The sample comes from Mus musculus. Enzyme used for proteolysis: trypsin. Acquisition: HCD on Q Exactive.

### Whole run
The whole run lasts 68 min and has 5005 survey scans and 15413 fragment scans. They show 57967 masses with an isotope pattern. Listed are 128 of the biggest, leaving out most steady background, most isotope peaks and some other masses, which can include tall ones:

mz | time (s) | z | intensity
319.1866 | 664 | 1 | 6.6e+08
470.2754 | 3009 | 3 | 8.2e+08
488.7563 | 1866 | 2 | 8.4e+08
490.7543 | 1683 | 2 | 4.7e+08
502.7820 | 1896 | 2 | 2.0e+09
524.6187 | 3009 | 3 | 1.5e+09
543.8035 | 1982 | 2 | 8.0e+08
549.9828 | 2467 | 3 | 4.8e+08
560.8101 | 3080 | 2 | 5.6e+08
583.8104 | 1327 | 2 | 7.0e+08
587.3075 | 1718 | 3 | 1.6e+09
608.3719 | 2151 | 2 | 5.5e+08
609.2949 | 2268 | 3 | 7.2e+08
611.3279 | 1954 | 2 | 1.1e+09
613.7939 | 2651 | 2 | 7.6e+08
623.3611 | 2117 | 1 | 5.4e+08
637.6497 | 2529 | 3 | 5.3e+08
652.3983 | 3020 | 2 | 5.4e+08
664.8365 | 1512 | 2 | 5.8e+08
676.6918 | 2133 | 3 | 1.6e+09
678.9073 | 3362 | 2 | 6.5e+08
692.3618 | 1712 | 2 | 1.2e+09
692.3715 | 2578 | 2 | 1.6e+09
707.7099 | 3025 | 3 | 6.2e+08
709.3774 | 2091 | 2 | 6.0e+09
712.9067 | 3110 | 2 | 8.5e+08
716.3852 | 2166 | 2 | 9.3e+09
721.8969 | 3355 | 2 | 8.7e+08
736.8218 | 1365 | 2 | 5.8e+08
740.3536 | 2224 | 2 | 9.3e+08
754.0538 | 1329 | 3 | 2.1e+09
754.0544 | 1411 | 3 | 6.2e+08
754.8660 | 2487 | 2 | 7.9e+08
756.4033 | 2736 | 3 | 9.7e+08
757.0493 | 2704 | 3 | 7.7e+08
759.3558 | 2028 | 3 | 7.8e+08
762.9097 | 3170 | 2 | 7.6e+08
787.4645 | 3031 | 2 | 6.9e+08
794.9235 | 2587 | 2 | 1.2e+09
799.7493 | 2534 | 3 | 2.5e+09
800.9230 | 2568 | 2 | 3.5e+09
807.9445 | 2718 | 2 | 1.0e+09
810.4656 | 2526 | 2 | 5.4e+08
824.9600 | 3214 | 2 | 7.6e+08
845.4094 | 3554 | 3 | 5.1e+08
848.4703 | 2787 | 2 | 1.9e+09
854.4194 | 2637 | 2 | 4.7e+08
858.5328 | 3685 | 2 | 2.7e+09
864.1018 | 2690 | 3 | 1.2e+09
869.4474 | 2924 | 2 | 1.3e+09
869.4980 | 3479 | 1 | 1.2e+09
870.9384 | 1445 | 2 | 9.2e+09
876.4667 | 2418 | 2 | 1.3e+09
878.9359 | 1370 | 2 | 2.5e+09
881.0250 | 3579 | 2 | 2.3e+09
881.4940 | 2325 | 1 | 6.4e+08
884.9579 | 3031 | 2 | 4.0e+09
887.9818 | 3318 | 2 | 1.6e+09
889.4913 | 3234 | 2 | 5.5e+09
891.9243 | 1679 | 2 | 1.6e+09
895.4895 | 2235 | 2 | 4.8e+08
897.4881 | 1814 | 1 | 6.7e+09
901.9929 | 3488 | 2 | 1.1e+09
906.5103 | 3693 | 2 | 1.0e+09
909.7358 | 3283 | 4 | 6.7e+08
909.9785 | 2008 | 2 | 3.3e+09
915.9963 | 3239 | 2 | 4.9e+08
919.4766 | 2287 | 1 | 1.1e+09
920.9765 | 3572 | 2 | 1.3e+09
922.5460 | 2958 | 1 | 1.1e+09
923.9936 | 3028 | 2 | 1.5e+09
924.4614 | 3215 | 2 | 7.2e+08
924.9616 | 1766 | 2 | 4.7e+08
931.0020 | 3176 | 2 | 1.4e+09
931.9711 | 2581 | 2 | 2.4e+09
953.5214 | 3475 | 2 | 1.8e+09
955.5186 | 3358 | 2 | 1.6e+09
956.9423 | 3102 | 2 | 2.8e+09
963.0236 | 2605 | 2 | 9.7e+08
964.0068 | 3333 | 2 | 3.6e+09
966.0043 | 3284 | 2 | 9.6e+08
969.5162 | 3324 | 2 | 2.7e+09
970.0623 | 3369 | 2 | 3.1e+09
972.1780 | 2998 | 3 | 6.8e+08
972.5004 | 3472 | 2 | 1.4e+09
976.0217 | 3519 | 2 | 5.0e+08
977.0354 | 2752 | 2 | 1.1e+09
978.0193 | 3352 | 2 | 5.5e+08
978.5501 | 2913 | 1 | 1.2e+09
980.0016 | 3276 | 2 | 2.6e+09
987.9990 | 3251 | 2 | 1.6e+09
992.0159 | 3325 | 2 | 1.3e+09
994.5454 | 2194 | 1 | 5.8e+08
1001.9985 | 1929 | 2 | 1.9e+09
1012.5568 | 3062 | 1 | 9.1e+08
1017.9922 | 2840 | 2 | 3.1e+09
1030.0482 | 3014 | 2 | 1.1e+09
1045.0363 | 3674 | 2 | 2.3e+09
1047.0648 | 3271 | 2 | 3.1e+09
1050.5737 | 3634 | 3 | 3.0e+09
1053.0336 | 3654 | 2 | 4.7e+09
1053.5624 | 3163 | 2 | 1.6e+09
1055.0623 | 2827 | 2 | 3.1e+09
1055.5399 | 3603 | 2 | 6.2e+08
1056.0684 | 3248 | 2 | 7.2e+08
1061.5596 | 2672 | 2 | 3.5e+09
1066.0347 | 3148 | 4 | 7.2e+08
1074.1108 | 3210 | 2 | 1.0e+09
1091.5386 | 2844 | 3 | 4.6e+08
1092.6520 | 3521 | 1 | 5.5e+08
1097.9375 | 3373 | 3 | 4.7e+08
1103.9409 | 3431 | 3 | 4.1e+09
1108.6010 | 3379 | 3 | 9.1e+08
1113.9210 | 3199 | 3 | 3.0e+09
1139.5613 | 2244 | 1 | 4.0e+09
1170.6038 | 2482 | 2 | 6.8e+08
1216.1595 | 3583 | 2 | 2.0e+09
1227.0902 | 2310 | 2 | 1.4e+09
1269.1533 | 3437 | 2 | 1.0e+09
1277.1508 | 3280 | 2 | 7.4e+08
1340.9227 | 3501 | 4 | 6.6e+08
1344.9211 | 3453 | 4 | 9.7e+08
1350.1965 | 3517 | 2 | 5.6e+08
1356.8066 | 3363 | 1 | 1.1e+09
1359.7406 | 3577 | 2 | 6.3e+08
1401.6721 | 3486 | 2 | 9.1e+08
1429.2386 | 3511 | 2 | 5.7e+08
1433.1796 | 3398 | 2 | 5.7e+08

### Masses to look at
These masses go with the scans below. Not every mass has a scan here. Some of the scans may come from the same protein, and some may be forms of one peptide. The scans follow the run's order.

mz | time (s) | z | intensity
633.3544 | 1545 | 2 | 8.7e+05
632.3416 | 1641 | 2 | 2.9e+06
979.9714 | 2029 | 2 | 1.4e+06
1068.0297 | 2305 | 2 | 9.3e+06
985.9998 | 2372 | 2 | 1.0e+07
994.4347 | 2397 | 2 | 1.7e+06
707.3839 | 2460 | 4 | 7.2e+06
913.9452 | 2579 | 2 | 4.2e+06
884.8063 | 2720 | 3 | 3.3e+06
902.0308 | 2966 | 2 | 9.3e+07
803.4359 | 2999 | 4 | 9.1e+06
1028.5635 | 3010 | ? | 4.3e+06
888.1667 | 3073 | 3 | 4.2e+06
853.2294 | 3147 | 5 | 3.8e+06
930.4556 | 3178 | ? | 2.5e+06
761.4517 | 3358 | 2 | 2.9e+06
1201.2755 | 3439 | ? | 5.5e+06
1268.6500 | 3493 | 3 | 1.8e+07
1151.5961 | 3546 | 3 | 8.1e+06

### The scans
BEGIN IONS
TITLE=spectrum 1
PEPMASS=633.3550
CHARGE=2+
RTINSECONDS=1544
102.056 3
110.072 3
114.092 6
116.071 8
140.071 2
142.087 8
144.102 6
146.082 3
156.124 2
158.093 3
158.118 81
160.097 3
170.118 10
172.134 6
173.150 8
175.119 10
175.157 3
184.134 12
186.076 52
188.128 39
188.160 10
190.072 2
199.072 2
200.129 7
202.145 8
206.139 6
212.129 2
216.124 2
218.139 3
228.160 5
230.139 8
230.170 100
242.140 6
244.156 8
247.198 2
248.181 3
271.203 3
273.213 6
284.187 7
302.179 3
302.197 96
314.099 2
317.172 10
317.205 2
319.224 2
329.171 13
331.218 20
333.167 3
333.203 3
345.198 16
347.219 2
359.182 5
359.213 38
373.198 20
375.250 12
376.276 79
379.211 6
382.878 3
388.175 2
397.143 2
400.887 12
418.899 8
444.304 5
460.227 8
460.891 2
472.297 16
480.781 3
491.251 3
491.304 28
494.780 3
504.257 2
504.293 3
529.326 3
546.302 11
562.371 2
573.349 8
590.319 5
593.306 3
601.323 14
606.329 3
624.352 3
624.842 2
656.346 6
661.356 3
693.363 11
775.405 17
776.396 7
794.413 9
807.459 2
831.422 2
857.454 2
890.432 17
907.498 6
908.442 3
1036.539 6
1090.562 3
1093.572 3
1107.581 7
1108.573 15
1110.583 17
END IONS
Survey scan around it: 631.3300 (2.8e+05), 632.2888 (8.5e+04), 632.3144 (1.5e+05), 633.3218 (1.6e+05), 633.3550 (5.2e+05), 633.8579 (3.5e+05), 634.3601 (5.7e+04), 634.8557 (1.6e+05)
Fragment matches: 376.276 is y1 +K[TMT6plex]; 491.304 is y2 +N[Deamidated]; 606.329 is y3 +D; 693.363 is y4 +S; 794.413 is y5 +T; 907.498 is y6 +L; 359.213 is b1 +[TMT6plex]-E; 472.297 is b2 +L; 573.349 is b3 +T; 775.405 is b5 +SD; 890.432 is b6 +N[Deamidated]; 776.396 is y5-H2O; 331.218 is a1; 444.304 is a2; 624.352 is precursor-H2O²⁺; 624.842 is precursor-NH3²⁺; 102.056 is E immonium; 230.170 is whole tag
Peptide: [TMT6plex]-ELTSDN[Deamidated]K[TMT6plex] (99%)

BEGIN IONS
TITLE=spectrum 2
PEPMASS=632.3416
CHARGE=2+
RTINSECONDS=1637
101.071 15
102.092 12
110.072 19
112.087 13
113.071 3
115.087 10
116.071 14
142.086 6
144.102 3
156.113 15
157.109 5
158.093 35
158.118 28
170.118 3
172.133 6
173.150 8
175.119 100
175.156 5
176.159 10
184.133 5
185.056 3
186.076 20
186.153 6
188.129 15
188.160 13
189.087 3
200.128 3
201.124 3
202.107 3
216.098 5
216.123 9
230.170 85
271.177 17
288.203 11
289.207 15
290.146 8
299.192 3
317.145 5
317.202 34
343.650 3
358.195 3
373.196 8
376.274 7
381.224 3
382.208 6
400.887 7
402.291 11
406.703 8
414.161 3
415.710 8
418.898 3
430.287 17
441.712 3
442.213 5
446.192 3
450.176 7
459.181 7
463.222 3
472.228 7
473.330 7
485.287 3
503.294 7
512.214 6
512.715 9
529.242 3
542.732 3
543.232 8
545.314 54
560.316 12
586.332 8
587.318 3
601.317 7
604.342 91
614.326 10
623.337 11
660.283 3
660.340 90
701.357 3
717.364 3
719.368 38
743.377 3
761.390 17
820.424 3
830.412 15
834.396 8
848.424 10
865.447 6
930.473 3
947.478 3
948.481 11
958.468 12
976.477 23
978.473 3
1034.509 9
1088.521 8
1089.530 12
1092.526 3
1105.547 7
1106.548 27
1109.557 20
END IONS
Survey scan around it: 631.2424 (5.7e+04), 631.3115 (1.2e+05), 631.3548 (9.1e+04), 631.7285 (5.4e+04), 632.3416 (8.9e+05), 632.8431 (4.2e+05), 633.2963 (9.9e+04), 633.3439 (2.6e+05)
Fragment matches: 175.119 is y1 +R; 288.203 is y2 +I; 503.294 is y4 +SQ; 604.342 is y5 +T; 719.368 is y6 +D; 834.396 is y7 +D; 947.478 is y8 +I; 317.202 is b1 +[TMT6plex]-S; 430.287 is b2 +I; 545.314 is b3 +D; 660.340 is b4 +D; 761.390 is b5 +T; 848.424 is b6 +S; 976.477 is b7 +Q; 157.109 is y1-H2O; 158.093 is y1-NH3; 271.177 is y2-NH3; 485.287 is y4-H2O; 586.332 is y5-H2O; 587.318 is y5-NH3; 701.357 is y6-H2O; 743.377 is b5-H2O; 830.412 is b6-H2O; 958.468 is b7-H2O; 289.207 is a1; 402.291 is a2; 820.424 is a6; 948.481 is a7; 623.337 is precursor-H2O²⁺; 189.087 is internal-TS; 216.098 is internal-SQ; 317.145 is internal-TSQ; 101.071 is Q immonium; 112.087 is R-NH3 immonium; 230.170 is whole tag
Peptide: [TMT6plex]-SIDDTSQIR (99%)

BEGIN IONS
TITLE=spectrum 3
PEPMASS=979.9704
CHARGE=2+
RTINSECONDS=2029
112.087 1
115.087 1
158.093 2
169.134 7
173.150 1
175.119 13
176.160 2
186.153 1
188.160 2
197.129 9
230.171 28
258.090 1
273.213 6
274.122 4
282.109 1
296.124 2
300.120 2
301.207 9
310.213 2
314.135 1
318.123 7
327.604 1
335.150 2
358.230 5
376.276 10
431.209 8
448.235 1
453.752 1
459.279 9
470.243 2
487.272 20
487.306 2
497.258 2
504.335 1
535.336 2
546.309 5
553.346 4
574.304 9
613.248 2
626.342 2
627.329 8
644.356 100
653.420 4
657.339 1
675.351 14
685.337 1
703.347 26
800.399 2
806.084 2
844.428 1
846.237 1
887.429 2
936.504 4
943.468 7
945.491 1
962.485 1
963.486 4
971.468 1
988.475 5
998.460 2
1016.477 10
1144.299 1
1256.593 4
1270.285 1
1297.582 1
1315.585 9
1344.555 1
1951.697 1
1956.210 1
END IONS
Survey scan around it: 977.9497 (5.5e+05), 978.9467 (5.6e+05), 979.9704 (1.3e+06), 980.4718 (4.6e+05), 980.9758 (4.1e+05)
Fragment matches: 175.119 is y1 +R; 335.150 is y2 +C[Carbamidomethyl]; 448.235 is y3 +L; 644.356 is y5 +PV; 943.468 is y8 +PSD; 1256.593 is y11 +PSE; 301.207 is b1 +[TMT6plex]-A; 358.230 is b2 +G; 487.272 is b3 +E; 574.304 is b4 +S; 703.347 is b5 +E; 800.399 is b6 +P; 887.429 is b7 +S; 1016.477 is b8 +E; 1315.585 is b11 +PSD; 158.093 is y1-NH3; 318.123 is y2-NH3; 431.209 is y3-NH3; 627.329 is y5-NH3; 685.337 is b5-H2O; 998.460 is b8-H2O; 1297.582 is b11-H2O; 273.213 is a1; 459.279 is a3; 546.309 is a4; 675.351 is a5; 988.475 is a8; 169.134 is internal-PV-CO; 197.129 is internal-PV; 274.122 is internal-LC[Carbamidomethyl]; 282.109 is internal-PSD-H2O; 296.124 is internal-SEP-H2O; 300.120 is internal-PSD; 310.213 is internal-PVL; 314.135 is internal-SEP; 470.243 is internal-PVLC[Carbamidomethyl]; 613.248 is internal-PSEPSD; 112.087 is R-NH3 immonium; 230.171 is whole tag
Peptide: [TMT6plex]-AGESEPSEPSDPVLC[Carbamidomethyl]R (99%)

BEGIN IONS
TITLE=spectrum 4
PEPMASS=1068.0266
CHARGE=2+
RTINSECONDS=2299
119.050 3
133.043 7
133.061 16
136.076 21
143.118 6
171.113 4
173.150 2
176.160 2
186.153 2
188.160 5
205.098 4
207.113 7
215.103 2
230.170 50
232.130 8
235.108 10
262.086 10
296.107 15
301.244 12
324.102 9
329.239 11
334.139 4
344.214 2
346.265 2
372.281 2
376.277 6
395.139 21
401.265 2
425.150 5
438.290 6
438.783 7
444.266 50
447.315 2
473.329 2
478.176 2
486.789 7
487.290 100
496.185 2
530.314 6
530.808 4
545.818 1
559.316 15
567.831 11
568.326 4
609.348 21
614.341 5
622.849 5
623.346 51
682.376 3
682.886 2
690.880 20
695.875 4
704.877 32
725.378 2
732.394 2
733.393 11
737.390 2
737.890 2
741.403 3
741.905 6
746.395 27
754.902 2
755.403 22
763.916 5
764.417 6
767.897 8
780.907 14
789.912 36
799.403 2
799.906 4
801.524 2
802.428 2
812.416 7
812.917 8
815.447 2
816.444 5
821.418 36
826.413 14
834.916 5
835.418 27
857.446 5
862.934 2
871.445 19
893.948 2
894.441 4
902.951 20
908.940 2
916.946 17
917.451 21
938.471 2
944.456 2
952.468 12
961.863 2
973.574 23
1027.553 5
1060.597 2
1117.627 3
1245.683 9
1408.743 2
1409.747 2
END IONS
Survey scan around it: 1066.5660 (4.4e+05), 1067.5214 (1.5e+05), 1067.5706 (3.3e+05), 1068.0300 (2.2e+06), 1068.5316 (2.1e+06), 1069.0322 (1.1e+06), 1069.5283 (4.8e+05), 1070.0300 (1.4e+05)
Fragment matches: 133.061 is y1 +N; 232.130 is y2 +V; 329.239 is b1 +[TMT6plex]-V; 444.266 is b2 +D; 801.524 is b3 +K[TMT6plex]; 973.574 is b5 +GD; 1060.597 is b6 +S; 1117.627 is b7 +G; 559.316 is b7²⁺; 1245.683 is b8 +Q; 623.346 is b8²⁺; 1408.743 is b9 +Y; 704.877 is b9²⁺; 755.403 is b10²⁺ +T; 835.418 is b11²⁺ +C[Carbamidomethyl]; 916.946 is b12²⁺ +Y; 952.468 is b13²⁺ +A; 215.103 is y2-NH3; 614.341 is b8-H2O²⁺; 695.875 is b9-H2O²⁺; 746.395 is b10-H2O²⁺; 826.413 is b11-H2O²⁺; 301.244 is a1; 395.139 is internal-C[Carbamidomethyl]YA; 425.150 is internal-YTC[Carbamidomethyl]; 496.185 is internal-TC[Carbamidomethyl]YA; 530.314 is internal-DK[TMT6plex]G; 133.043 is C(cam) immonium; 136.076 is Y immonium; 230.170 is whole tag; 917.451 is b12²⁺+i; 1409.747 is b9+i
Peptide: [TMT6plex]-VDK[TMT6plex]GDSGQYTC[Carbamidomethyl]YAVN (99%)

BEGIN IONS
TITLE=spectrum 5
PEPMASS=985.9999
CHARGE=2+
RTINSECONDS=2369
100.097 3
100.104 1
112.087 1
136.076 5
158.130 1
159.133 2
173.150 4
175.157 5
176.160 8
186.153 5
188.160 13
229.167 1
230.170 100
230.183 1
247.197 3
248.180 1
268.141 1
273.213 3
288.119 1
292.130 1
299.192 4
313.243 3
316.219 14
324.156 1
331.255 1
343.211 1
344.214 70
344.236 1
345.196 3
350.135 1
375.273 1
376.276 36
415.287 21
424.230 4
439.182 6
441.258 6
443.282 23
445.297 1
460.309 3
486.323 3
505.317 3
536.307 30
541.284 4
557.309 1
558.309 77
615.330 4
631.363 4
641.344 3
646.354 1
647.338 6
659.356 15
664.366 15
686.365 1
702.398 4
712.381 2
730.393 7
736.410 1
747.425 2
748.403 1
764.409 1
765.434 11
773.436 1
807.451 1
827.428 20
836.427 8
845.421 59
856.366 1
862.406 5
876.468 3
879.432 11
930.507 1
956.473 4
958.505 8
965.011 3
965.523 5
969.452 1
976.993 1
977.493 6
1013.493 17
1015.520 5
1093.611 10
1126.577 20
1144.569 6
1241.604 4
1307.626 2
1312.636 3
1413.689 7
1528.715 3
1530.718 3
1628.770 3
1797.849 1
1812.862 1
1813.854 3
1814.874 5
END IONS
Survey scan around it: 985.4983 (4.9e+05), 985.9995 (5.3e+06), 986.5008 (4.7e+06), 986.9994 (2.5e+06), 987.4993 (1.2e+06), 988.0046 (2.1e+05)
Fragment matches: 376.276 is y1 +K[TMT6plex]; 536.307 is y2 +C[Carbamidomethyl]; 664.366 is y3 +Q; 827.428 is y4 +Y; 956.473 is y5 +E; 1013.493 is y6 +G; 1126.577 is y7 +I; 1241.604 is y8 +D; 1312.636 is y9 +A; 1413.689 is y10 +T; 1528.715 is y11 +D; 344.214 is b1 +[TMT6plex]-N; 443.282 is b2 +V; 558.309 is b3 +D; 659.356 is b4 +T; 730.393 is b5 +A; 845.421 is b6 +D; 958.505 is b7 +I; 1015.520 is b8 +G; 1144.569 is b9 +E; 1307.626 is b10 +Y; 646.354 is y3-H2O; 647.338 is y3-NH3; 541.284 is b3-NH3; 641.344 is b4-H2O; 712.381 is b5-H2O; 316.219 is a1; 415.287 is a2; 631.363 is a4; 702.398 is a5; 930.507 is a7; 976.993 is precursor-H2O²⁺; 977.493 is precursor-NH3²⁺; 288.119 is internal-DTA; 292.130 is internal-YQ; 350.135 is internal-GEY; 136.076 is Y immonium; 230.170 is whole tag
Peptide: [TMT6plex]-NVDTADIGEYQC[Carbamidomethyl]K[TMT6plex] (99%)

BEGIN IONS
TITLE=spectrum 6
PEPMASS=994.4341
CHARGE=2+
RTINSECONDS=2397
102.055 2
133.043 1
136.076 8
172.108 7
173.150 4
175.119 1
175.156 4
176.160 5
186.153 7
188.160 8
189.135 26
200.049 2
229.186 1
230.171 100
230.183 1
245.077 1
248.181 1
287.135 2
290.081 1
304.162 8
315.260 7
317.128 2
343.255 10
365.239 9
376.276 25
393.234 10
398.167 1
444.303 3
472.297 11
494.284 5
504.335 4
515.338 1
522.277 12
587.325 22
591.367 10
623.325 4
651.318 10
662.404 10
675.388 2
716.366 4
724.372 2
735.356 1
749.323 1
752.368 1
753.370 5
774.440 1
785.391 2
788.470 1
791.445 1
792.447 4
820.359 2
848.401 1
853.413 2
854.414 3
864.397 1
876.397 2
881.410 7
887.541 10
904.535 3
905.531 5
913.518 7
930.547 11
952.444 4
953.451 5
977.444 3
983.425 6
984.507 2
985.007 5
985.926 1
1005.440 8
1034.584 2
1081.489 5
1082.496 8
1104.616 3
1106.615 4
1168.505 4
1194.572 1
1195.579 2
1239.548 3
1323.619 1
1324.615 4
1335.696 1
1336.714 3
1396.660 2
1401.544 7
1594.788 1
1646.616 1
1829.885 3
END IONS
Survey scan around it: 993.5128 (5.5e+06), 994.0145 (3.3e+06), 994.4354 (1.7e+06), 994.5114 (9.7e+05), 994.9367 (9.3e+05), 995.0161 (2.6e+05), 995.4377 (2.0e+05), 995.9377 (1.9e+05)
Fragment matches: 189.135 is y1 +R[Methyl]; 304.162 is y2 +D; 749.323 is y6; 820.359 is y7 +A; 983.425 is y8 +Y; 1401.544 is y11 +EC[Carbamidomethyl]E; 343.255 is b1 +[TMT6plex]-L; 472.297 is b2 +E; 587.325 is b3 +D; 716.366 is b4 +E; 876.397 is b5 +C[Carbamidomethyl]; 1005.440 is b6 +E; 1168.505 is b7 +Y; 1239.548 is b8 +A; 172.108 is y1-NH3; 287.135 is y2-NH3; 315.260 is a1; 444.303 is a2; 848.401 is a5; 977.444 is a6; 985.926 is precursor-NH3²⁺; 317.128 is internal-C[Carbamidomethyl]GV; 102.055 is E immonium; 133.043 is C(cam) immonium; 136.076 is Y immonium; 230.171 is whole tag
Peptide: [TMT6plex]-LEDEC[Carbamidomethyl]EYAC[Carbamidomethyl]GVEDR[Methyl] (85%); else anything else (15%)

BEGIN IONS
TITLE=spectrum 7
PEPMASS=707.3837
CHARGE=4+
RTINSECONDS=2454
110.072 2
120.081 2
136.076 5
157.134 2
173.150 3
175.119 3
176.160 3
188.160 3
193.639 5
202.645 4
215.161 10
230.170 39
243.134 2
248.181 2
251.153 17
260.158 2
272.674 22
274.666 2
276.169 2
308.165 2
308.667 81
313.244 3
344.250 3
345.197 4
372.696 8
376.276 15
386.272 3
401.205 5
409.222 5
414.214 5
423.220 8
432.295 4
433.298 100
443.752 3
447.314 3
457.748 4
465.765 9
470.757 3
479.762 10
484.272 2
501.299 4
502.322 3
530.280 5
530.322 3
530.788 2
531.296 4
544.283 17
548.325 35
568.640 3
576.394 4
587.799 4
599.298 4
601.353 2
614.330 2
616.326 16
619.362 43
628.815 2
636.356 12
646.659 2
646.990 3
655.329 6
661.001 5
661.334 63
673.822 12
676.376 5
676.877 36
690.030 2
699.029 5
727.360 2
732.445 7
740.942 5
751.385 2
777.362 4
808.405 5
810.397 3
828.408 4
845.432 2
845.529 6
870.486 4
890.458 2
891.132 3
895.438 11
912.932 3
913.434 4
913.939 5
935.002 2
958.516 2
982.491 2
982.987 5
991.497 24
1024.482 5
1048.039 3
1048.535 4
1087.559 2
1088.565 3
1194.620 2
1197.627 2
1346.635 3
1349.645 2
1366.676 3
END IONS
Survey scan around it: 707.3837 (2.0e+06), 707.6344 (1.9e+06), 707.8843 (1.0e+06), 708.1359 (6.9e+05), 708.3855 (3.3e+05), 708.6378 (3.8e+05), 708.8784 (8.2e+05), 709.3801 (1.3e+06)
Fragment matches: 376.276 is y1 +K[TMT6plex]; 433.298 is y2 +G; 548.325 is y3 +D; 274.666 is y3²⁺; 619.362 is y4 +A; 732.445 is y5 +I; 845.529 is y6 +I; 740.942 is y9²⁺ +K[TMT6plex]YD; 870.486 is y12²⁺ +SGD; 935.002 is y13²⁺ +E; 386.272 is b1 +[TMT6plex]-R; 193.639 is b1²⁺; 501.299 is b2 +D; 251.153 is b2²⁺; 616.326 is b3 +D; 308.667 is b3²⁺; 372.696 is b4²⁺ +Q; 845.432 is b5 +T; 423.220 is b5²⁺; 958.516 is b6 +L; 479.762 is b6²⁺; 1087.559 is b7 +E; 544.283 is b7²⁺; 587.799 is b8²⁺ +S; 1346.635 is b10 +GD; 673.822 is b10²⁺; 568.640 is b11³⁺ +K[TMT6plex]; 991.497 is b13²⁺ +YD; 661.334 is b13³⁺; 1048.039 is b14²⁺ +I; 699.029 is b14³⁺; 531.296 is y3-NH3; 601.353 is y4-H2O; 484.272 is b2-NH3; 599.298 is b3-NH3; 727.360 is b4-NH3; 828.408 is b5-NH3; 414.214 is b5-H2O²⁺; 470.757 is b6-H2O²⁺; 982.491 is b13-H2O²⁺; 982.987 is b13-NH3²⁺; 243.134 is internal-LE; 636.356 is internal-DK[TMT6plex]Y; 751.385 is internal-DK[TMT6plex]YD; 136.076 is Y immonium; 230.170 is whole tag; 1048.535 is b14²⁺+i; 1088.565 is b7+i
Peptide: [TMT6plex]-RDDQTLESGDK[TMT6plex]YDIIADGK[TMT6plex] (99%)

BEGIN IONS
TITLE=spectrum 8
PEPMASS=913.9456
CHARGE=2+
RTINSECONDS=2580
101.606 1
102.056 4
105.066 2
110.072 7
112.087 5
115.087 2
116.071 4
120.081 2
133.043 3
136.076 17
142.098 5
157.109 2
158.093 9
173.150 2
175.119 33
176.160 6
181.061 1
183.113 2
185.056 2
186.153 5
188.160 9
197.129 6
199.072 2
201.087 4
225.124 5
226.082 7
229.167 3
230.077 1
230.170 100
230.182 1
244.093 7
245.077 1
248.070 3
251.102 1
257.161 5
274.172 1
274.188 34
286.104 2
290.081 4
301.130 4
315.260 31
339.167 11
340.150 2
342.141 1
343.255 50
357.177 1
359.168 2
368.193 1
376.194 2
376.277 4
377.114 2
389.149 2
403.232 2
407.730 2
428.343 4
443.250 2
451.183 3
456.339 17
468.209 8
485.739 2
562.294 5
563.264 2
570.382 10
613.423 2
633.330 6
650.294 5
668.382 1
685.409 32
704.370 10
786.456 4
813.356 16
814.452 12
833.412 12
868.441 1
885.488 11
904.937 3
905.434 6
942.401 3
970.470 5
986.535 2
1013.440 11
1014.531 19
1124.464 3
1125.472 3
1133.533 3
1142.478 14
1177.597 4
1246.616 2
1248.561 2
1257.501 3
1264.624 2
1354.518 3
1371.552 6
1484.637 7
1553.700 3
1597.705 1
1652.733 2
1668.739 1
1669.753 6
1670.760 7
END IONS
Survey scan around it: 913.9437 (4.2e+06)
Fragment matches: 175.119 is y1 +R; 274.188 is y2 +V; 403.232 is y3 +E; 563.264 is y4 +C[Carbamidomethyl]; 650.294 is y5 +S; 813.356 is y6 +Y; 942.401 is y7 +E; 1013.440 is y8 +A; 1142.478 is y9 +E; 1257.501 is y10 +D; 1371.552 is y11 +N; 1484.637 is y12 +L; 343.255 is b1 +[TMT6plex]-L; 456.339 is b2 +L; 570.382 is b3 +N; 685.409 is b4 +D; 814.452 is b5 +E; 885.488 is b6 +A; 1014.531 is b7 +E; 1177.597 is b8 +Y; 1264.624 is b9 +S; 1553.700 is b11 +C[Carbamidomethyl]E; 157.109 is y1-H2O; 158.093 is y1-NH3; 257.161 is y2-NH3; 1124.464 is y9-H2O; 1354.518 is y11-NH3; 668.382 is b4-NH3; 1246.616 is b9-H2O; 315.260 is a1; 428.343 is a2; 786.456 is a5; 986.535 is a7; 904.937 is precursor-H2O²⁺; 905.434 is precursor-NH3²⁺; 201.087 is internal-EA; 230.077 is internal-ND; 245.077 is internal-DE; 248.070 is internal-SC[Carbamidomethyl]; 251.102 is internal-YS; 290.081 is internal-C[Carbamidomethyl]E; 377.114 is internal-SC[Carbamidomethyl]E; 389.149 is internal-C[Carbamidomethyl]EV; 451.183 is internal-AEYS; 102.056 is E immonium; 112.087 is R-NH3 immonium; 133.043 is C(cam) immonium; 136.076 is Y immonium; 230.170 is whole tag; 1125.472 is y9-H2O+i
Peptide: [TMT6plex]-LLNDEAEYSC[Carbamidomethyl]EVR (99%)

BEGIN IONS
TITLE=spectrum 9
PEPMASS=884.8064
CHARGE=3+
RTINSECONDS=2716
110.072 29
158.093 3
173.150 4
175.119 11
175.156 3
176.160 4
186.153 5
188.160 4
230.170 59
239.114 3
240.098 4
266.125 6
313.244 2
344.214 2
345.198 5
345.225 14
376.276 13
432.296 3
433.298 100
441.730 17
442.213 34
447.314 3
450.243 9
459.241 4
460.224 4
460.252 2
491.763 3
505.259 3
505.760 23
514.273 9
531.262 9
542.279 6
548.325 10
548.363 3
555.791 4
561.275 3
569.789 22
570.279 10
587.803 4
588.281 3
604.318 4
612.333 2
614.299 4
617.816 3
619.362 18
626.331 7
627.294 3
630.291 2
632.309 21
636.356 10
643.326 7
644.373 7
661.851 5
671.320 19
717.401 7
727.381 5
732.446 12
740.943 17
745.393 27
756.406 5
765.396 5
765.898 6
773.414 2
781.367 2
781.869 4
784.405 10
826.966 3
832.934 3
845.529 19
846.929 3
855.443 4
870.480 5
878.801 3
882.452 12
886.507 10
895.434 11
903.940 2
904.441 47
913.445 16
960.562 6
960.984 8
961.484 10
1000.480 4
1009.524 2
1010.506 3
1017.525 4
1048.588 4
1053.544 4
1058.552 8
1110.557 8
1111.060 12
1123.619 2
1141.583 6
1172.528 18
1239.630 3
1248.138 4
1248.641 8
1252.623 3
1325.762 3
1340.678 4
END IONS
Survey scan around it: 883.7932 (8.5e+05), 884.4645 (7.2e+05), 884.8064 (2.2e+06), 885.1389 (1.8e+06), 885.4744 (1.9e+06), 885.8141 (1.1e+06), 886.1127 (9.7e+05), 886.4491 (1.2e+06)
Fragment matches: no ion series assigned
Peptide: not identified

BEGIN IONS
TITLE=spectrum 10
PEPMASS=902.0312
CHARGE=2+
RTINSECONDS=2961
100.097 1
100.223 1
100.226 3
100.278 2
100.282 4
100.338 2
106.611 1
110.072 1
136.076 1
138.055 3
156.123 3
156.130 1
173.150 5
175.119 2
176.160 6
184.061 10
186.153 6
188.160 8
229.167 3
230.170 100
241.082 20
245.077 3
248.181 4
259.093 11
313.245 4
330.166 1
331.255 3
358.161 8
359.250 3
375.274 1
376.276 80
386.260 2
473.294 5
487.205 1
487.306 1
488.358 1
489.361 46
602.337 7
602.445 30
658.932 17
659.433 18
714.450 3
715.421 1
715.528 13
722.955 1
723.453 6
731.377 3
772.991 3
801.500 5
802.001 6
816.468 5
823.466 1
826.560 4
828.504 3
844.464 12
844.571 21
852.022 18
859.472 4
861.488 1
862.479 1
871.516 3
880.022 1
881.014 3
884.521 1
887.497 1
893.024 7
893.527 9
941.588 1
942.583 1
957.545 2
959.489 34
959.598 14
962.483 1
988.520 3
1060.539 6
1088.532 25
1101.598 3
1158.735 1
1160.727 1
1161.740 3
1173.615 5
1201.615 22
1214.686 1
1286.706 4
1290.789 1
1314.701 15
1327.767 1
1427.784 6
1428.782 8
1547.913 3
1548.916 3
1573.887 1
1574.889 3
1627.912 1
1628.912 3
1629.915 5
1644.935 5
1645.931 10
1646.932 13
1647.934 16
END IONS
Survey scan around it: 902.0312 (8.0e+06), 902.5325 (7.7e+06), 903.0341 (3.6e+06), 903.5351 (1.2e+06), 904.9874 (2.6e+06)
Fragment matches: 376.276 is y1 +K[TMT6plex]; 489.361 is y2 +L; 602.445 is y3 +I; 715.528 is y4 +I; 844.571 is y5 +E; 959.598 is y6 +D; 487.306 is b3 +[TMT6plex]-TGV; 844.464 is b5 +EK[Succinyl]; 959.489 is b6 +D; 1088.532 is b7 +E; 1201.615 is b8 +I; 1314.701 is b9 +I; 1427.784 is b10 +L; 359.250 is y1-NH3; 826.560 is y5-H2O; 941.588 is y6-H2O; 816.468 is a5; 1060.539 is a7; 1173.615 is a8; 1286.706 is a9; 893.024 is precursor-H2O²⁺; 245.077 is internal-DE; 330.166 is internal-EK[Succinyl]-CO; 358.161 is internal-EK[Succinyl]; 230.170 is whole tag; 893.527 is precursor-H2O²⁺+i; 1428.782 is b10+i
Peptide: [TMT6plex]-TGVEK[Succinyl]DEIILK[TMT6plex] (90%)

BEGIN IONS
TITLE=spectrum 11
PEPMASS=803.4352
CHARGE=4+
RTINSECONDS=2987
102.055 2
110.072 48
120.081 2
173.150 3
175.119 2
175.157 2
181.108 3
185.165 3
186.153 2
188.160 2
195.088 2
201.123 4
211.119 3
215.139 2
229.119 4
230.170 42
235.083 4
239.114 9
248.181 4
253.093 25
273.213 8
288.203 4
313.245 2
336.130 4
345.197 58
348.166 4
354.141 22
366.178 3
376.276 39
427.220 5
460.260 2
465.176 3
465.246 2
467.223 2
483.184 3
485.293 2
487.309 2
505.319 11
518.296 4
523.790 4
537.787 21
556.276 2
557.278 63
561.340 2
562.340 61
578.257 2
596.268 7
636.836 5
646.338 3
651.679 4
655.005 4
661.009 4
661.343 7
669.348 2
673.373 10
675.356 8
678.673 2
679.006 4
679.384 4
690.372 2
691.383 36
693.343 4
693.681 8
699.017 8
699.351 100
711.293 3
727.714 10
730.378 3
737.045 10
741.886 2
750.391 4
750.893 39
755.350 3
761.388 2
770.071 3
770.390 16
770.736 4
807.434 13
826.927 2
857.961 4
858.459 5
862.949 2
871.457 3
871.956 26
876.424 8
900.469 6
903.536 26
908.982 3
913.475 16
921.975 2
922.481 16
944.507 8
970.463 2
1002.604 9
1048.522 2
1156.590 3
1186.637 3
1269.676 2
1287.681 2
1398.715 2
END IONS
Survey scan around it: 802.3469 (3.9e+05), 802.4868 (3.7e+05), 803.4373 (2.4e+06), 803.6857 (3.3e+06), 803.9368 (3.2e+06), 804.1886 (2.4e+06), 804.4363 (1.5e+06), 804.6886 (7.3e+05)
Fragment matches: 376.276 is y1 +K[TMT6plex]; 505.319 is y2 +E; 562.340 is y3 +G; 691.383 is y4 +E; 903.536 is y6 +VI; 1002.604 is y7 +V; 345.197 is b1 +[TMT6plex]-D; 557.278 is b3 +PD; 537.787 is b5²⁺ +C[Carbamidomethyl]K[TMT6plex]; 636.836 is b7²⁺ +PT; 750.893 is b9²⁺ +ID; 807.434 is b10²⁺ +L; 871.956 is b11²⁺ +E; 922.481 is b12²⁺ +T; 661.009 is b13³⁺ +H; 1048.522 is b14²⁺ +D; 699.351 is b14³⁺; 737.045 is b15³⁺ +I; 770.071 is b16³⁺ +V; 487.309 is y2-H2O; 673.373 is y4-H2O; 741.886 is b9-H2O²⁺; 862.949 is b11-H2O²⁺; 201.123 is internal-ID-CO; 211.119 is internal-TH-CO; 215.139 is internal-TI; 229.119 is internal-ID; 239.114 is internal-TH; 253.093 is internal-HD; 336.130 is internal-THD-H2O; 354.141 is internal-THD; 366.178 is internal-HDI; 427.220 is internal-PTID; 465.246 is internal-HDIV; 467.223 is internal-THDI; 483.184 is internal-ETHD; 518.296 is internal-C[Carbamidomethyl]K[TMT6plex]; 669.348 is internal-PTIDLE; 730.378 is internal-PDC[Carbamidomethyl]K[TMT6plex]; 102.055 is E immonium; 110.072 is H immonium; 230.170 is whole tag; 661.343 is b13³⁺+i
Peptide: [TMT6plex]-DPDC[Carbamidomethyl]K[TMT6plex]PTIDLETHDIVVIEGEK[TMT6plex] (99%)

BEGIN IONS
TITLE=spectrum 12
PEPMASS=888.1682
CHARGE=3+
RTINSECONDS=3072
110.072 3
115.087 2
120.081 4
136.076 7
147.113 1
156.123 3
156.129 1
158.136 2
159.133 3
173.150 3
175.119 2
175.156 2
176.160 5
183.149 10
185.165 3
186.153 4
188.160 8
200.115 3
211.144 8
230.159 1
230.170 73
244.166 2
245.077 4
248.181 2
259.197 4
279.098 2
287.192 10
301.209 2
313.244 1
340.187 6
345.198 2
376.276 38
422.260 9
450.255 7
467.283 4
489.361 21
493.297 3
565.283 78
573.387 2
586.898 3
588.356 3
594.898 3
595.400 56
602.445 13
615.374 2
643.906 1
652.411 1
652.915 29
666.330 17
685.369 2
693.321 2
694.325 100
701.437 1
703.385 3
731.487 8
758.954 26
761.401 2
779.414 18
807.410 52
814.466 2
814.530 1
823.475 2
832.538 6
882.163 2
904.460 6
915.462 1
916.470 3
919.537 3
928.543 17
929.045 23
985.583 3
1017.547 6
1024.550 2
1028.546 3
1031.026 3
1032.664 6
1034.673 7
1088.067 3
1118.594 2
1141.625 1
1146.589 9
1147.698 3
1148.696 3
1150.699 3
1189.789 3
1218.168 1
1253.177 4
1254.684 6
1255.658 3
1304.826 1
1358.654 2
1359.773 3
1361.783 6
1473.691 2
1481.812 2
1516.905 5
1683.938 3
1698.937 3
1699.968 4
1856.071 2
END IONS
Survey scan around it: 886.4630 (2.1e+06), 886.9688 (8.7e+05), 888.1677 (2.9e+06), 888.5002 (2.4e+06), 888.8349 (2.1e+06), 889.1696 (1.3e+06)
Fragment matches: 376.276 is y1 +K[TMT6plex]; 489.361 is y2 +L; 602.445 is y3 +I; 731.487 is y4 +E; 832.538 is y5 +T; 1189.789 is y6 +K[TMT6plex]; 595.400 is y6²⁺; 1304.826 is y7 +D; 652.915 is y7²⁺; 1516.905 is y9 +PN[Deamidated]; 758.954 is y9²⁺; 823.475 is y10²⁺ +E; 1856.071 is y12 +PL; 928.543 is y12²⁺; 287.192 is b1 +[TMT6plex]-G; 450.255 is b2 +Y; 565.283 is b3 +D; 694.325 is b4 +E; 807.410 is b5 +I; 904.460 is b6 +P; 1017.547 is b7 +L; 1146.589 is b8 +E; 1473.691 is b11 +PN[Deamidated]D; 1031.026 is b14²⁺ +K[TMT6plex]TE; 814.530 is y5-H2O; 643.906 is y7-H2O²⁺; 814.466 is y10-H2O²⁺; 919.537 is y12-H2O²⁺; 259.197 is a1; 422.260 is a2; 666.330 is a4; 779.414 is a5; 1118.594 is a8; 882.163 is precursor-H2O³⁺; 183.149 is internal-IP-CO; 211.144 is internal-IP; 245.077 is internal-DE; 279.098 is internal-YD; 340.187 is internal-EIP; 588.356 is internal-K[TMT6plex]TE; 685.369 is internal-PN[Deamidated]DK[TMT6plex]; 701.437 is internal-K[TMT6plex]TEI; 703.385 is internal-DK[TMT6plex]TE; 915.462 is internal-PN[Deamidated]DK[TMT6plex]TE; 136.076 is Y immonium; 230.170 is whole tag; 929.045 is y12²⁺+i
Peptide: [TMT6plex]-GYDEIPLEPN[Deamidated]DK[TMT6plex]TEILK[TMT6plex] (99%)

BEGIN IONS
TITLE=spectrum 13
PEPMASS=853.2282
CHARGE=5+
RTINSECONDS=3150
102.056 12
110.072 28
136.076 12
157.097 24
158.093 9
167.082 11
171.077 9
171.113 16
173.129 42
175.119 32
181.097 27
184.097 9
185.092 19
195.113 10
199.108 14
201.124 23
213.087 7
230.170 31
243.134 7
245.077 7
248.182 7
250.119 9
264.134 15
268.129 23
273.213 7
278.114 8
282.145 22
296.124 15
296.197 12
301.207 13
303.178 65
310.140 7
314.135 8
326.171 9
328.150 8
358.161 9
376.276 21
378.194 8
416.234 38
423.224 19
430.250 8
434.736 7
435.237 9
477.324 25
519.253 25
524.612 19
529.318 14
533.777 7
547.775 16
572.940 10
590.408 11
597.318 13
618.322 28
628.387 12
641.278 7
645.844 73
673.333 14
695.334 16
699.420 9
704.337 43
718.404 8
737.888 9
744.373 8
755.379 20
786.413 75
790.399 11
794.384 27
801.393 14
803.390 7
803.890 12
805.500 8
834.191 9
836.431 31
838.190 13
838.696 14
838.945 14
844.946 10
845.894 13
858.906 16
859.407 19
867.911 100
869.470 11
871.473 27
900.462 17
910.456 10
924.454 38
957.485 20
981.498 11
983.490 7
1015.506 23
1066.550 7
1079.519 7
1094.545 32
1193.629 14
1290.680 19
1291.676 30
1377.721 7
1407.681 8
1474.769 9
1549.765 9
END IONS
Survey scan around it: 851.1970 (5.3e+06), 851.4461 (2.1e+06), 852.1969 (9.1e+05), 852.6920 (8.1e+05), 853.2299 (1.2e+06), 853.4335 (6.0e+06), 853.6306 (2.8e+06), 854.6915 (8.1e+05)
Fragment matches: 175.119 is y1 +R; 303.178 is y3 +AG; 519.253 is y5 +TD; 618.322 is y6 +V; 755.379 is y7 +H; 378.194 is y7²⁺; 434.736 is y8²⁺ +L; 983.490 is y9 +D; 1193.629 is y11 +PL; 597.318 is y11²⁺; 1290.680 is y12 +P; 645.844 is y12²⁺; 1377.721 is y13 +S; 1474.769 is y14 +P; 737.888 is y14²⁺; 786.413 is y15²⁺ +P; 524.612 is y15³⁺; 301.207 is b1 +[TMT6plex]-A; 430.250 is b2 +E; 673.333 is b4 +NE; 744.373 is b5 +A; 801.393 is b6 +G; 900.462 is b7 +V; 957.485 is b8 +G; 1094.545 is b9 +H; 547.775 is b9²⁺; 1407.681 is b12 +PSE; 704.337 is b12²⁺; 803.390 is b14²⁺ +PT; 867.911 is b15²⁺ +E; 924.454 is b16²⁺ +I; 158.093 is y1-NH3; 695.334 is b12-H2O²⁺; 794.384 is b14-H2O²⁺; 858.906 is b15-H2O²⁺; 1015.506 is b18-H2O²⁺; 273.213 is a1; 1066.550 is a9; 157.097 is internal-GV; 167.082 is internal-PS-H2O; 171.113 is internal-PT-CO; 173.129 is internal-LS-CO; 181.097 is internal-PT-H2O; 185.092 is internal-PS; 195.113 is internal-PP; 199.108 is internal-PT; 201.124 is internal-LS; 213.087 is internal-DP; 243.134 is internal-EI; 245.077 is internal-ED; 264.134 is internal-SPP-H2O; 282.145 is internal-SPP; 296.124 is internal-PSE-H2O; 310.140 is internal-EPT-H2O; 314.135 is internal-PSE; 326.171 is internal-PLD; 328.150 is internal-EPT; 358.161 is internal-IED; 423.224 is internal-PPLD; 641.278 is internal-PSEPTE; 102.056 is E immonium; 110.072 is H immonium; 230.170 is whole tag; 435.237 is y8²⁺+i; 803.890 is b14²⁺+i; 859.407 is b15-H2O²⁺+i; 1291.676 is y12+i
Peptide: [TMT6plex]-AENEAGVGHPSEPTEILSIEDPTSPPSPPLDLHVTDAGR with an M+1 precursor (99%)

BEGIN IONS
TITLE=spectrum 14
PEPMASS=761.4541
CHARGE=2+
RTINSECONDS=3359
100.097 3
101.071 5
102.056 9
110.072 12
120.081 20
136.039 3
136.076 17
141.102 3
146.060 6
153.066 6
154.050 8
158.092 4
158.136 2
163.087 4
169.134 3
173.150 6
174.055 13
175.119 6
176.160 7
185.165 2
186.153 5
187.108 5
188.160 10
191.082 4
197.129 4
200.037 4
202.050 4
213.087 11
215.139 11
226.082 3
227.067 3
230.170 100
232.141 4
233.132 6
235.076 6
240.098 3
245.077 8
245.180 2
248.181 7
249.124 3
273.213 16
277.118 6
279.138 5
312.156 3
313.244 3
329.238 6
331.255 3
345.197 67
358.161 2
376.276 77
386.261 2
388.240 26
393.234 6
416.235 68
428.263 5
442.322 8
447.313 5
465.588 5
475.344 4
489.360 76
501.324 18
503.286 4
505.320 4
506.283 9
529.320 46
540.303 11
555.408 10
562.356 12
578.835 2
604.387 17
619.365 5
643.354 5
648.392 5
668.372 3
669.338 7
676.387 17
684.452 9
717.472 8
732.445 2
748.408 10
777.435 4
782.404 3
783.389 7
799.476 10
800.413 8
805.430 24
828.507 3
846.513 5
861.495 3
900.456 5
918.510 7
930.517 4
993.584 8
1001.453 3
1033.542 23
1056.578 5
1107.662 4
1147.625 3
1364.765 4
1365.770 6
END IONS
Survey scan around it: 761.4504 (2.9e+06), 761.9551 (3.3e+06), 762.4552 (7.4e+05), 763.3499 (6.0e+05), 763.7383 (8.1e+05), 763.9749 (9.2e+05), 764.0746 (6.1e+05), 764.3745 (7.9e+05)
Fragment matches: 376.276 is y1 +K[TMT6plex]; 489.360 is y2 +I; 604.387 is y3 +D; 717.472 is y4 +I; 846.513 is y5 +E; 993.584 is y6 +F; 345.197 is b1 +[TMT6plex]-D; 416.235 is b2 +A; 529.320 is b3 +I; 676.387 is b4 +F; 805.430 is b5 +E; 918.510 is b6 +I; 1033.542 is b7 +D; 828.507 is y5-H2O; 388.240 is a2; 501.324 is a3; 648.392 is a4; 777.435 is a5; 249.124 is internal-FE-CO; 277.118 is internal-FE; 358.161 is internal-EID; 503.286 is internal-IFEI; 102.056 is E immonium; 120.081 is F immonium; 230.170 is whole tag
Peptide: [TMT6plex]-DAIFEIDIK[TMT6plex] (99%)

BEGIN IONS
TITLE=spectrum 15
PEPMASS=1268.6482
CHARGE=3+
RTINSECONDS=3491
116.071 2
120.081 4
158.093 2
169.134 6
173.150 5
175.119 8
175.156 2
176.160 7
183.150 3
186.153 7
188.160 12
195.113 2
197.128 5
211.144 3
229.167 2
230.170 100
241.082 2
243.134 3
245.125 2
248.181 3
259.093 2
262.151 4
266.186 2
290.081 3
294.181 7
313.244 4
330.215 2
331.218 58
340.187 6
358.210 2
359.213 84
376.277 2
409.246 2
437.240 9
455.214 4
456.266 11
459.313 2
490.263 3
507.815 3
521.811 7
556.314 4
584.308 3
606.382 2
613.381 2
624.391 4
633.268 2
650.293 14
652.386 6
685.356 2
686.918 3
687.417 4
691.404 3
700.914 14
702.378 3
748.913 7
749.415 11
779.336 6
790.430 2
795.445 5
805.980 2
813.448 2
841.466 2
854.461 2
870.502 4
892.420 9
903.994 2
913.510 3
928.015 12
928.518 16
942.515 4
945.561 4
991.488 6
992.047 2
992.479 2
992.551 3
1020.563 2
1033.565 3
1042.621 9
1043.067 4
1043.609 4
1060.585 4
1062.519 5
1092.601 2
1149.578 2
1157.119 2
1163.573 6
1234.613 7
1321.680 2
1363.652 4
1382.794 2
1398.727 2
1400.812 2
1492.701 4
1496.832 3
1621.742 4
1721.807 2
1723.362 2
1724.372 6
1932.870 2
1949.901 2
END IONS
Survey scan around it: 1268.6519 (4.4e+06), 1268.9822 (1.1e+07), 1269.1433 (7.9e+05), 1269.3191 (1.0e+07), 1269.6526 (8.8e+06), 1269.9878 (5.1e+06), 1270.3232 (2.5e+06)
Fragment matches: 175.119 is y1 +R; 262.151 is y2 +S; 490.263 is y4 +EV; 650.293 is y5 +C[Carbamidomethyl]; 779.336 is y6 +E; 892.420 is y7 +L; 991.488 is y8 +V; 1062.519 is y9 +A; 1163.573 is y10 +T; 1234.613 is y11 +A; 1363.652 is y12 +E; 1492.701 is y13 +E; 1621.742 is y14 +E; 1949.901 is y17 +QTV; 1723.362 is y28²⁺; 359.213 is b1 +[TMT6plex]-E; 456.266 is b2 +P; 652.386 is b4 +PV; 795.445 is b5 +E[Methyl]; 942.515 is b6 +F; 1400.812 is b8 +TK[TMT6plex]; 700.914 is b8²⁺; 805.980 is b10²⁺ +PL; 870.502 is b11²⁺ +E; 928.015 is b12²⁺ +D; 992.047 is b13²⁺ +Q; 158.093 is y1-NH3; 245.125 is y2-NH3; 633.268 is y5-NH3; 1932.870 is y17-NH3; 1033.565 is b14-H2O²⁺; 1398.727 is b21-NH3²⁺; 331.218 is a1; 624.391 is a4; 169.134 is internal-PV-CO; 183.150 is internal-PL-CO; 195.113 is internal-PP; 197.128 is internal-PV; 211.144 is internal-PL; 241.082 is internal-EE-H2O; 243.134 is internal-VE[Methyl]; 259.093 is internal-EE; 290.081 is internal-EC[Carbamidomethyl]; 294.181 is internal-PPV; 340.187 is internal-PVE[Methyl]; 437.240 is internal-PPVE[Methyl]; 455.214 is internal-PLED; 459.313 is internal-TK[TMT6plex]; 584.308 is internal-PPVE[Methyl]F; 606.382 is internal-FTK[TMT6plex]; 685.356 is internal-PPVE[Methyl]FT; 945.561 is internal-PVE[Methyl]FTK[TMT6plex]; 120.081 is F immonium; 230.170 is whole tag; 928.518 is b12²⁺+i; 992.551 is b13²⁺+i
Peptide: [TMT6plex]-EPPVE[Methyl]FTK[TMT6plex]PLEDQTVEEEATAVLEC[Carbamidomethyl]EVSR (90%)

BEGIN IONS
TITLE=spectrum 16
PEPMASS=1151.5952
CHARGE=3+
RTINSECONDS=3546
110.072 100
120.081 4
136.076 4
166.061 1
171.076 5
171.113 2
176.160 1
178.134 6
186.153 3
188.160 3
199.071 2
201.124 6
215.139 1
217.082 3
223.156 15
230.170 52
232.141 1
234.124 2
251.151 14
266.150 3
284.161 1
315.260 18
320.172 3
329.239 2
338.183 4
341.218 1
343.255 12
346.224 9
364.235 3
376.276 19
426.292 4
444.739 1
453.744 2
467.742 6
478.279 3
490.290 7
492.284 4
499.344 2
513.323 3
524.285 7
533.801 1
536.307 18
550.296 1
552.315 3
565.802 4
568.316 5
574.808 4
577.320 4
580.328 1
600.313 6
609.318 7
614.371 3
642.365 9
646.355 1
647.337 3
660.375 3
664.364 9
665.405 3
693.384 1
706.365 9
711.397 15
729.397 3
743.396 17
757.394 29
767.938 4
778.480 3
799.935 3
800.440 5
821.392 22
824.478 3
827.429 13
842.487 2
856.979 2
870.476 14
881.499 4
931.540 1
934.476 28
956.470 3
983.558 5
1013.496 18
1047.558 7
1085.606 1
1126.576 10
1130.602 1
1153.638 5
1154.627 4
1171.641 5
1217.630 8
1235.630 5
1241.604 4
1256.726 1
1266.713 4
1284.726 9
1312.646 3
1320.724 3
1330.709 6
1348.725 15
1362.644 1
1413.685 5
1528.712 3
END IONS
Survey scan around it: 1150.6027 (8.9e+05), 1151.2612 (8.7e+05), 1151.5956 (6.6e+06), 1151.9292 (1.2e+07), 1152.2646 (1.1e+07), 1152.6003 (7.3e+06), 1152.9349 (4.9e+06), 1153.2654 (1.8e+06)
Relative to scan 5, the neutral mass is about 1481.78 Da heavier. The peaks in common include scan 5's y4, y5, y6, y7, y8, y9, y10 and y11.
Fragment matches: 376.276 is y1 +K[TMT6plex]; 536.307 is y2 +C[Carbamidomethyl]; 664.364 is y3 +Q; 827.429 is y4 +Y; 956.470 is y5 +E; 1013.496 is y6 +G; 1126.576 is y7 +I; 1241.604 is y8 +D; 1312.646 is y9 +A; 1413.685 is y10 +T; 1528.712 is y11 +D; 343.255 is b1 +[TMT6plex]-I; 490.290 is b2 +M[Oxidation]; 577.320 is b3 +S; 706.365 is b4 +E; 821.392 is b5 +N[Deamidated]; 934.476 is b6 +L; 1047.558 is b7 +L; 1235.630 is b9 +TS; 1348.725 is b10 +I; 743.396 is b11²⁺ +H; 799.935 is b12²⁺ +I; 646.355 is y3-H2O; 647.337 is y3-NH3; 426.292 is b2-CH4SO; 513.323 is b3-CH4SO; 642.365 is b4-CH4SO; 757.394 is b5-CH4SO; 870.476 is b6-CH4SO; 983.558 is b7-CH4SO; 1130.602 is b8-H2O; 1171.641 is b9-CH4SO; 1217.630 is b9-H2O; 1284.726 is b10-CH4SO; 1330.709 is b10-H2O; 315.260 is a1; 1320.724 is a10; 171.113 is internal-IG; 199.071 is internal-SE-H2O; 201.124 is internal-SI; 215.139 is internal-LT; 217.082 is internal-SE; 223.156 is internal-IH-CO; 251.151 is internal-IH; 320.172 is internal-SIH-H2O; 338.183 is internal-SIH; 341.218 is internal-ILN; 364.235 is internal-IHI; 478.279 is internal-HILN; 110.072 is H immonium; 136.076 is Y immonium; 230.170 is whole tag; 800.440 is b12²⁺+i
Peptide: [TMT6plex]-IM[Oxidation]SEN[Deamidated]LLTSIHILNVDTADIGEYQC[Carbamidomethyl]K[TMT6plex] (99%)

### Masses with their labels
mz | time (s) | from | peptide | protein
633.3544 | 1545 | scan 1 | [TMT6plex]-ELTSDN[Deamidated]K[TMT6plex] | Ttn
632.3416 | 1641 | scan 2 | [TMT6plex]-SIDDTSQIR | Ttn
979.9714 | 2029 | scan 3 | [TMT6plex]-AGESEPSEPSDPVLC[Carbamidomethyl]R | Ttn
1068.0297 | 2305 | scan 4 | [TMT6plex]-VDK[TMT6plex]GDSGQYTC[Carbamidomethyl]YAVN | Ttn
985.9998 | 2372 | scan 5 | [TMT6plex]-NVDTADIGEYQC[Carbamidomethyl]K[TMT6plex] | Ttn
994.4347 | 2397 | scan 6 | [TMT6plex]-LEDEC[Carbamidomethyl]EYAC[Carbamidomethyl]GVEDR[Methyl] | Ttn
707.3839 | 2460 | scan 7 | [TMT6plex]-RDDQTLESGDK[TMT6plex]YDIIADGK[TMT6plex] | Ttn
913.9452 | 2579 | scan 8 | [TMT6plex]-LLNDEAEYSC[Carbamidomethyl]EVR | Ttn
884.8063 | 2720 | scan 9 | unknown | -
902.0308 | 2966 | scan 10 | [TMT6plex]-TGVEK[Succinyl]DEIILK[TMT6plex] | Ttn
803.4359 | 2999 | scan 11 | [TMT6plex]-DPDC[Carbamidomethyl]K[TMT6plex]PTIDLETHDIVVIEGEK[TMT6plex] | Ttn
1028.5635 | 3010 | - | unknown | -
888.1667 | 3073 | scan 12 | [TMT6plex]-GYDEIPLEPN[Deamidated]DK[TMT6plex]TEILK[TMT6plex] | Ttn
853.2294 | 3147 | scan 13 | [TMT6plex]-AENEAGVGHPSEPTEILSIEDPTSPPSPPLDLHVTDAGR with an M+1 precursor | Ttn
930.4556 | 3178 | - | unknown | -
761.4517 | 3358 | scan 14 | [TMT6plex]-DAIFEIDIK[TMT6plex] | Ttn
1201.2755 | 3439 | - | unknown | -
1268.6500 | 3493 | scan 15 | [TMT6plex]-EPPVE[Methyl]FTK[TMT6plex]PLEDQTVEEEATAVLEC[Carbamidomethyl]EVSR | Ttn
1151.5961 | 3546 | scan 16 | [TMT6plex]-IM[Oxidation]SEN[Deamidated]LLTSIHILNVDTADIGEYQC[Carbamidomethyl]K[TMT6plex] | Ttn

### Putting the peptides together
- Scans 1, 2, 3, 4, 5, 6, 7, 8, 10, 11, 12, 13, 14, 15 and 16: 15 peptides of Titin (Ttn, A2ASS6). These scans cover residues 8335-8360, 8513-8519, 9103-9117, 9560-9568, 13130-13146, 13462-13472, 13780-13788, 14071-14099, 14225-14237, 14375-14393, 14675-14688, 15852-15867, 16049-16087 and 16171-16192 of its 35213 residues.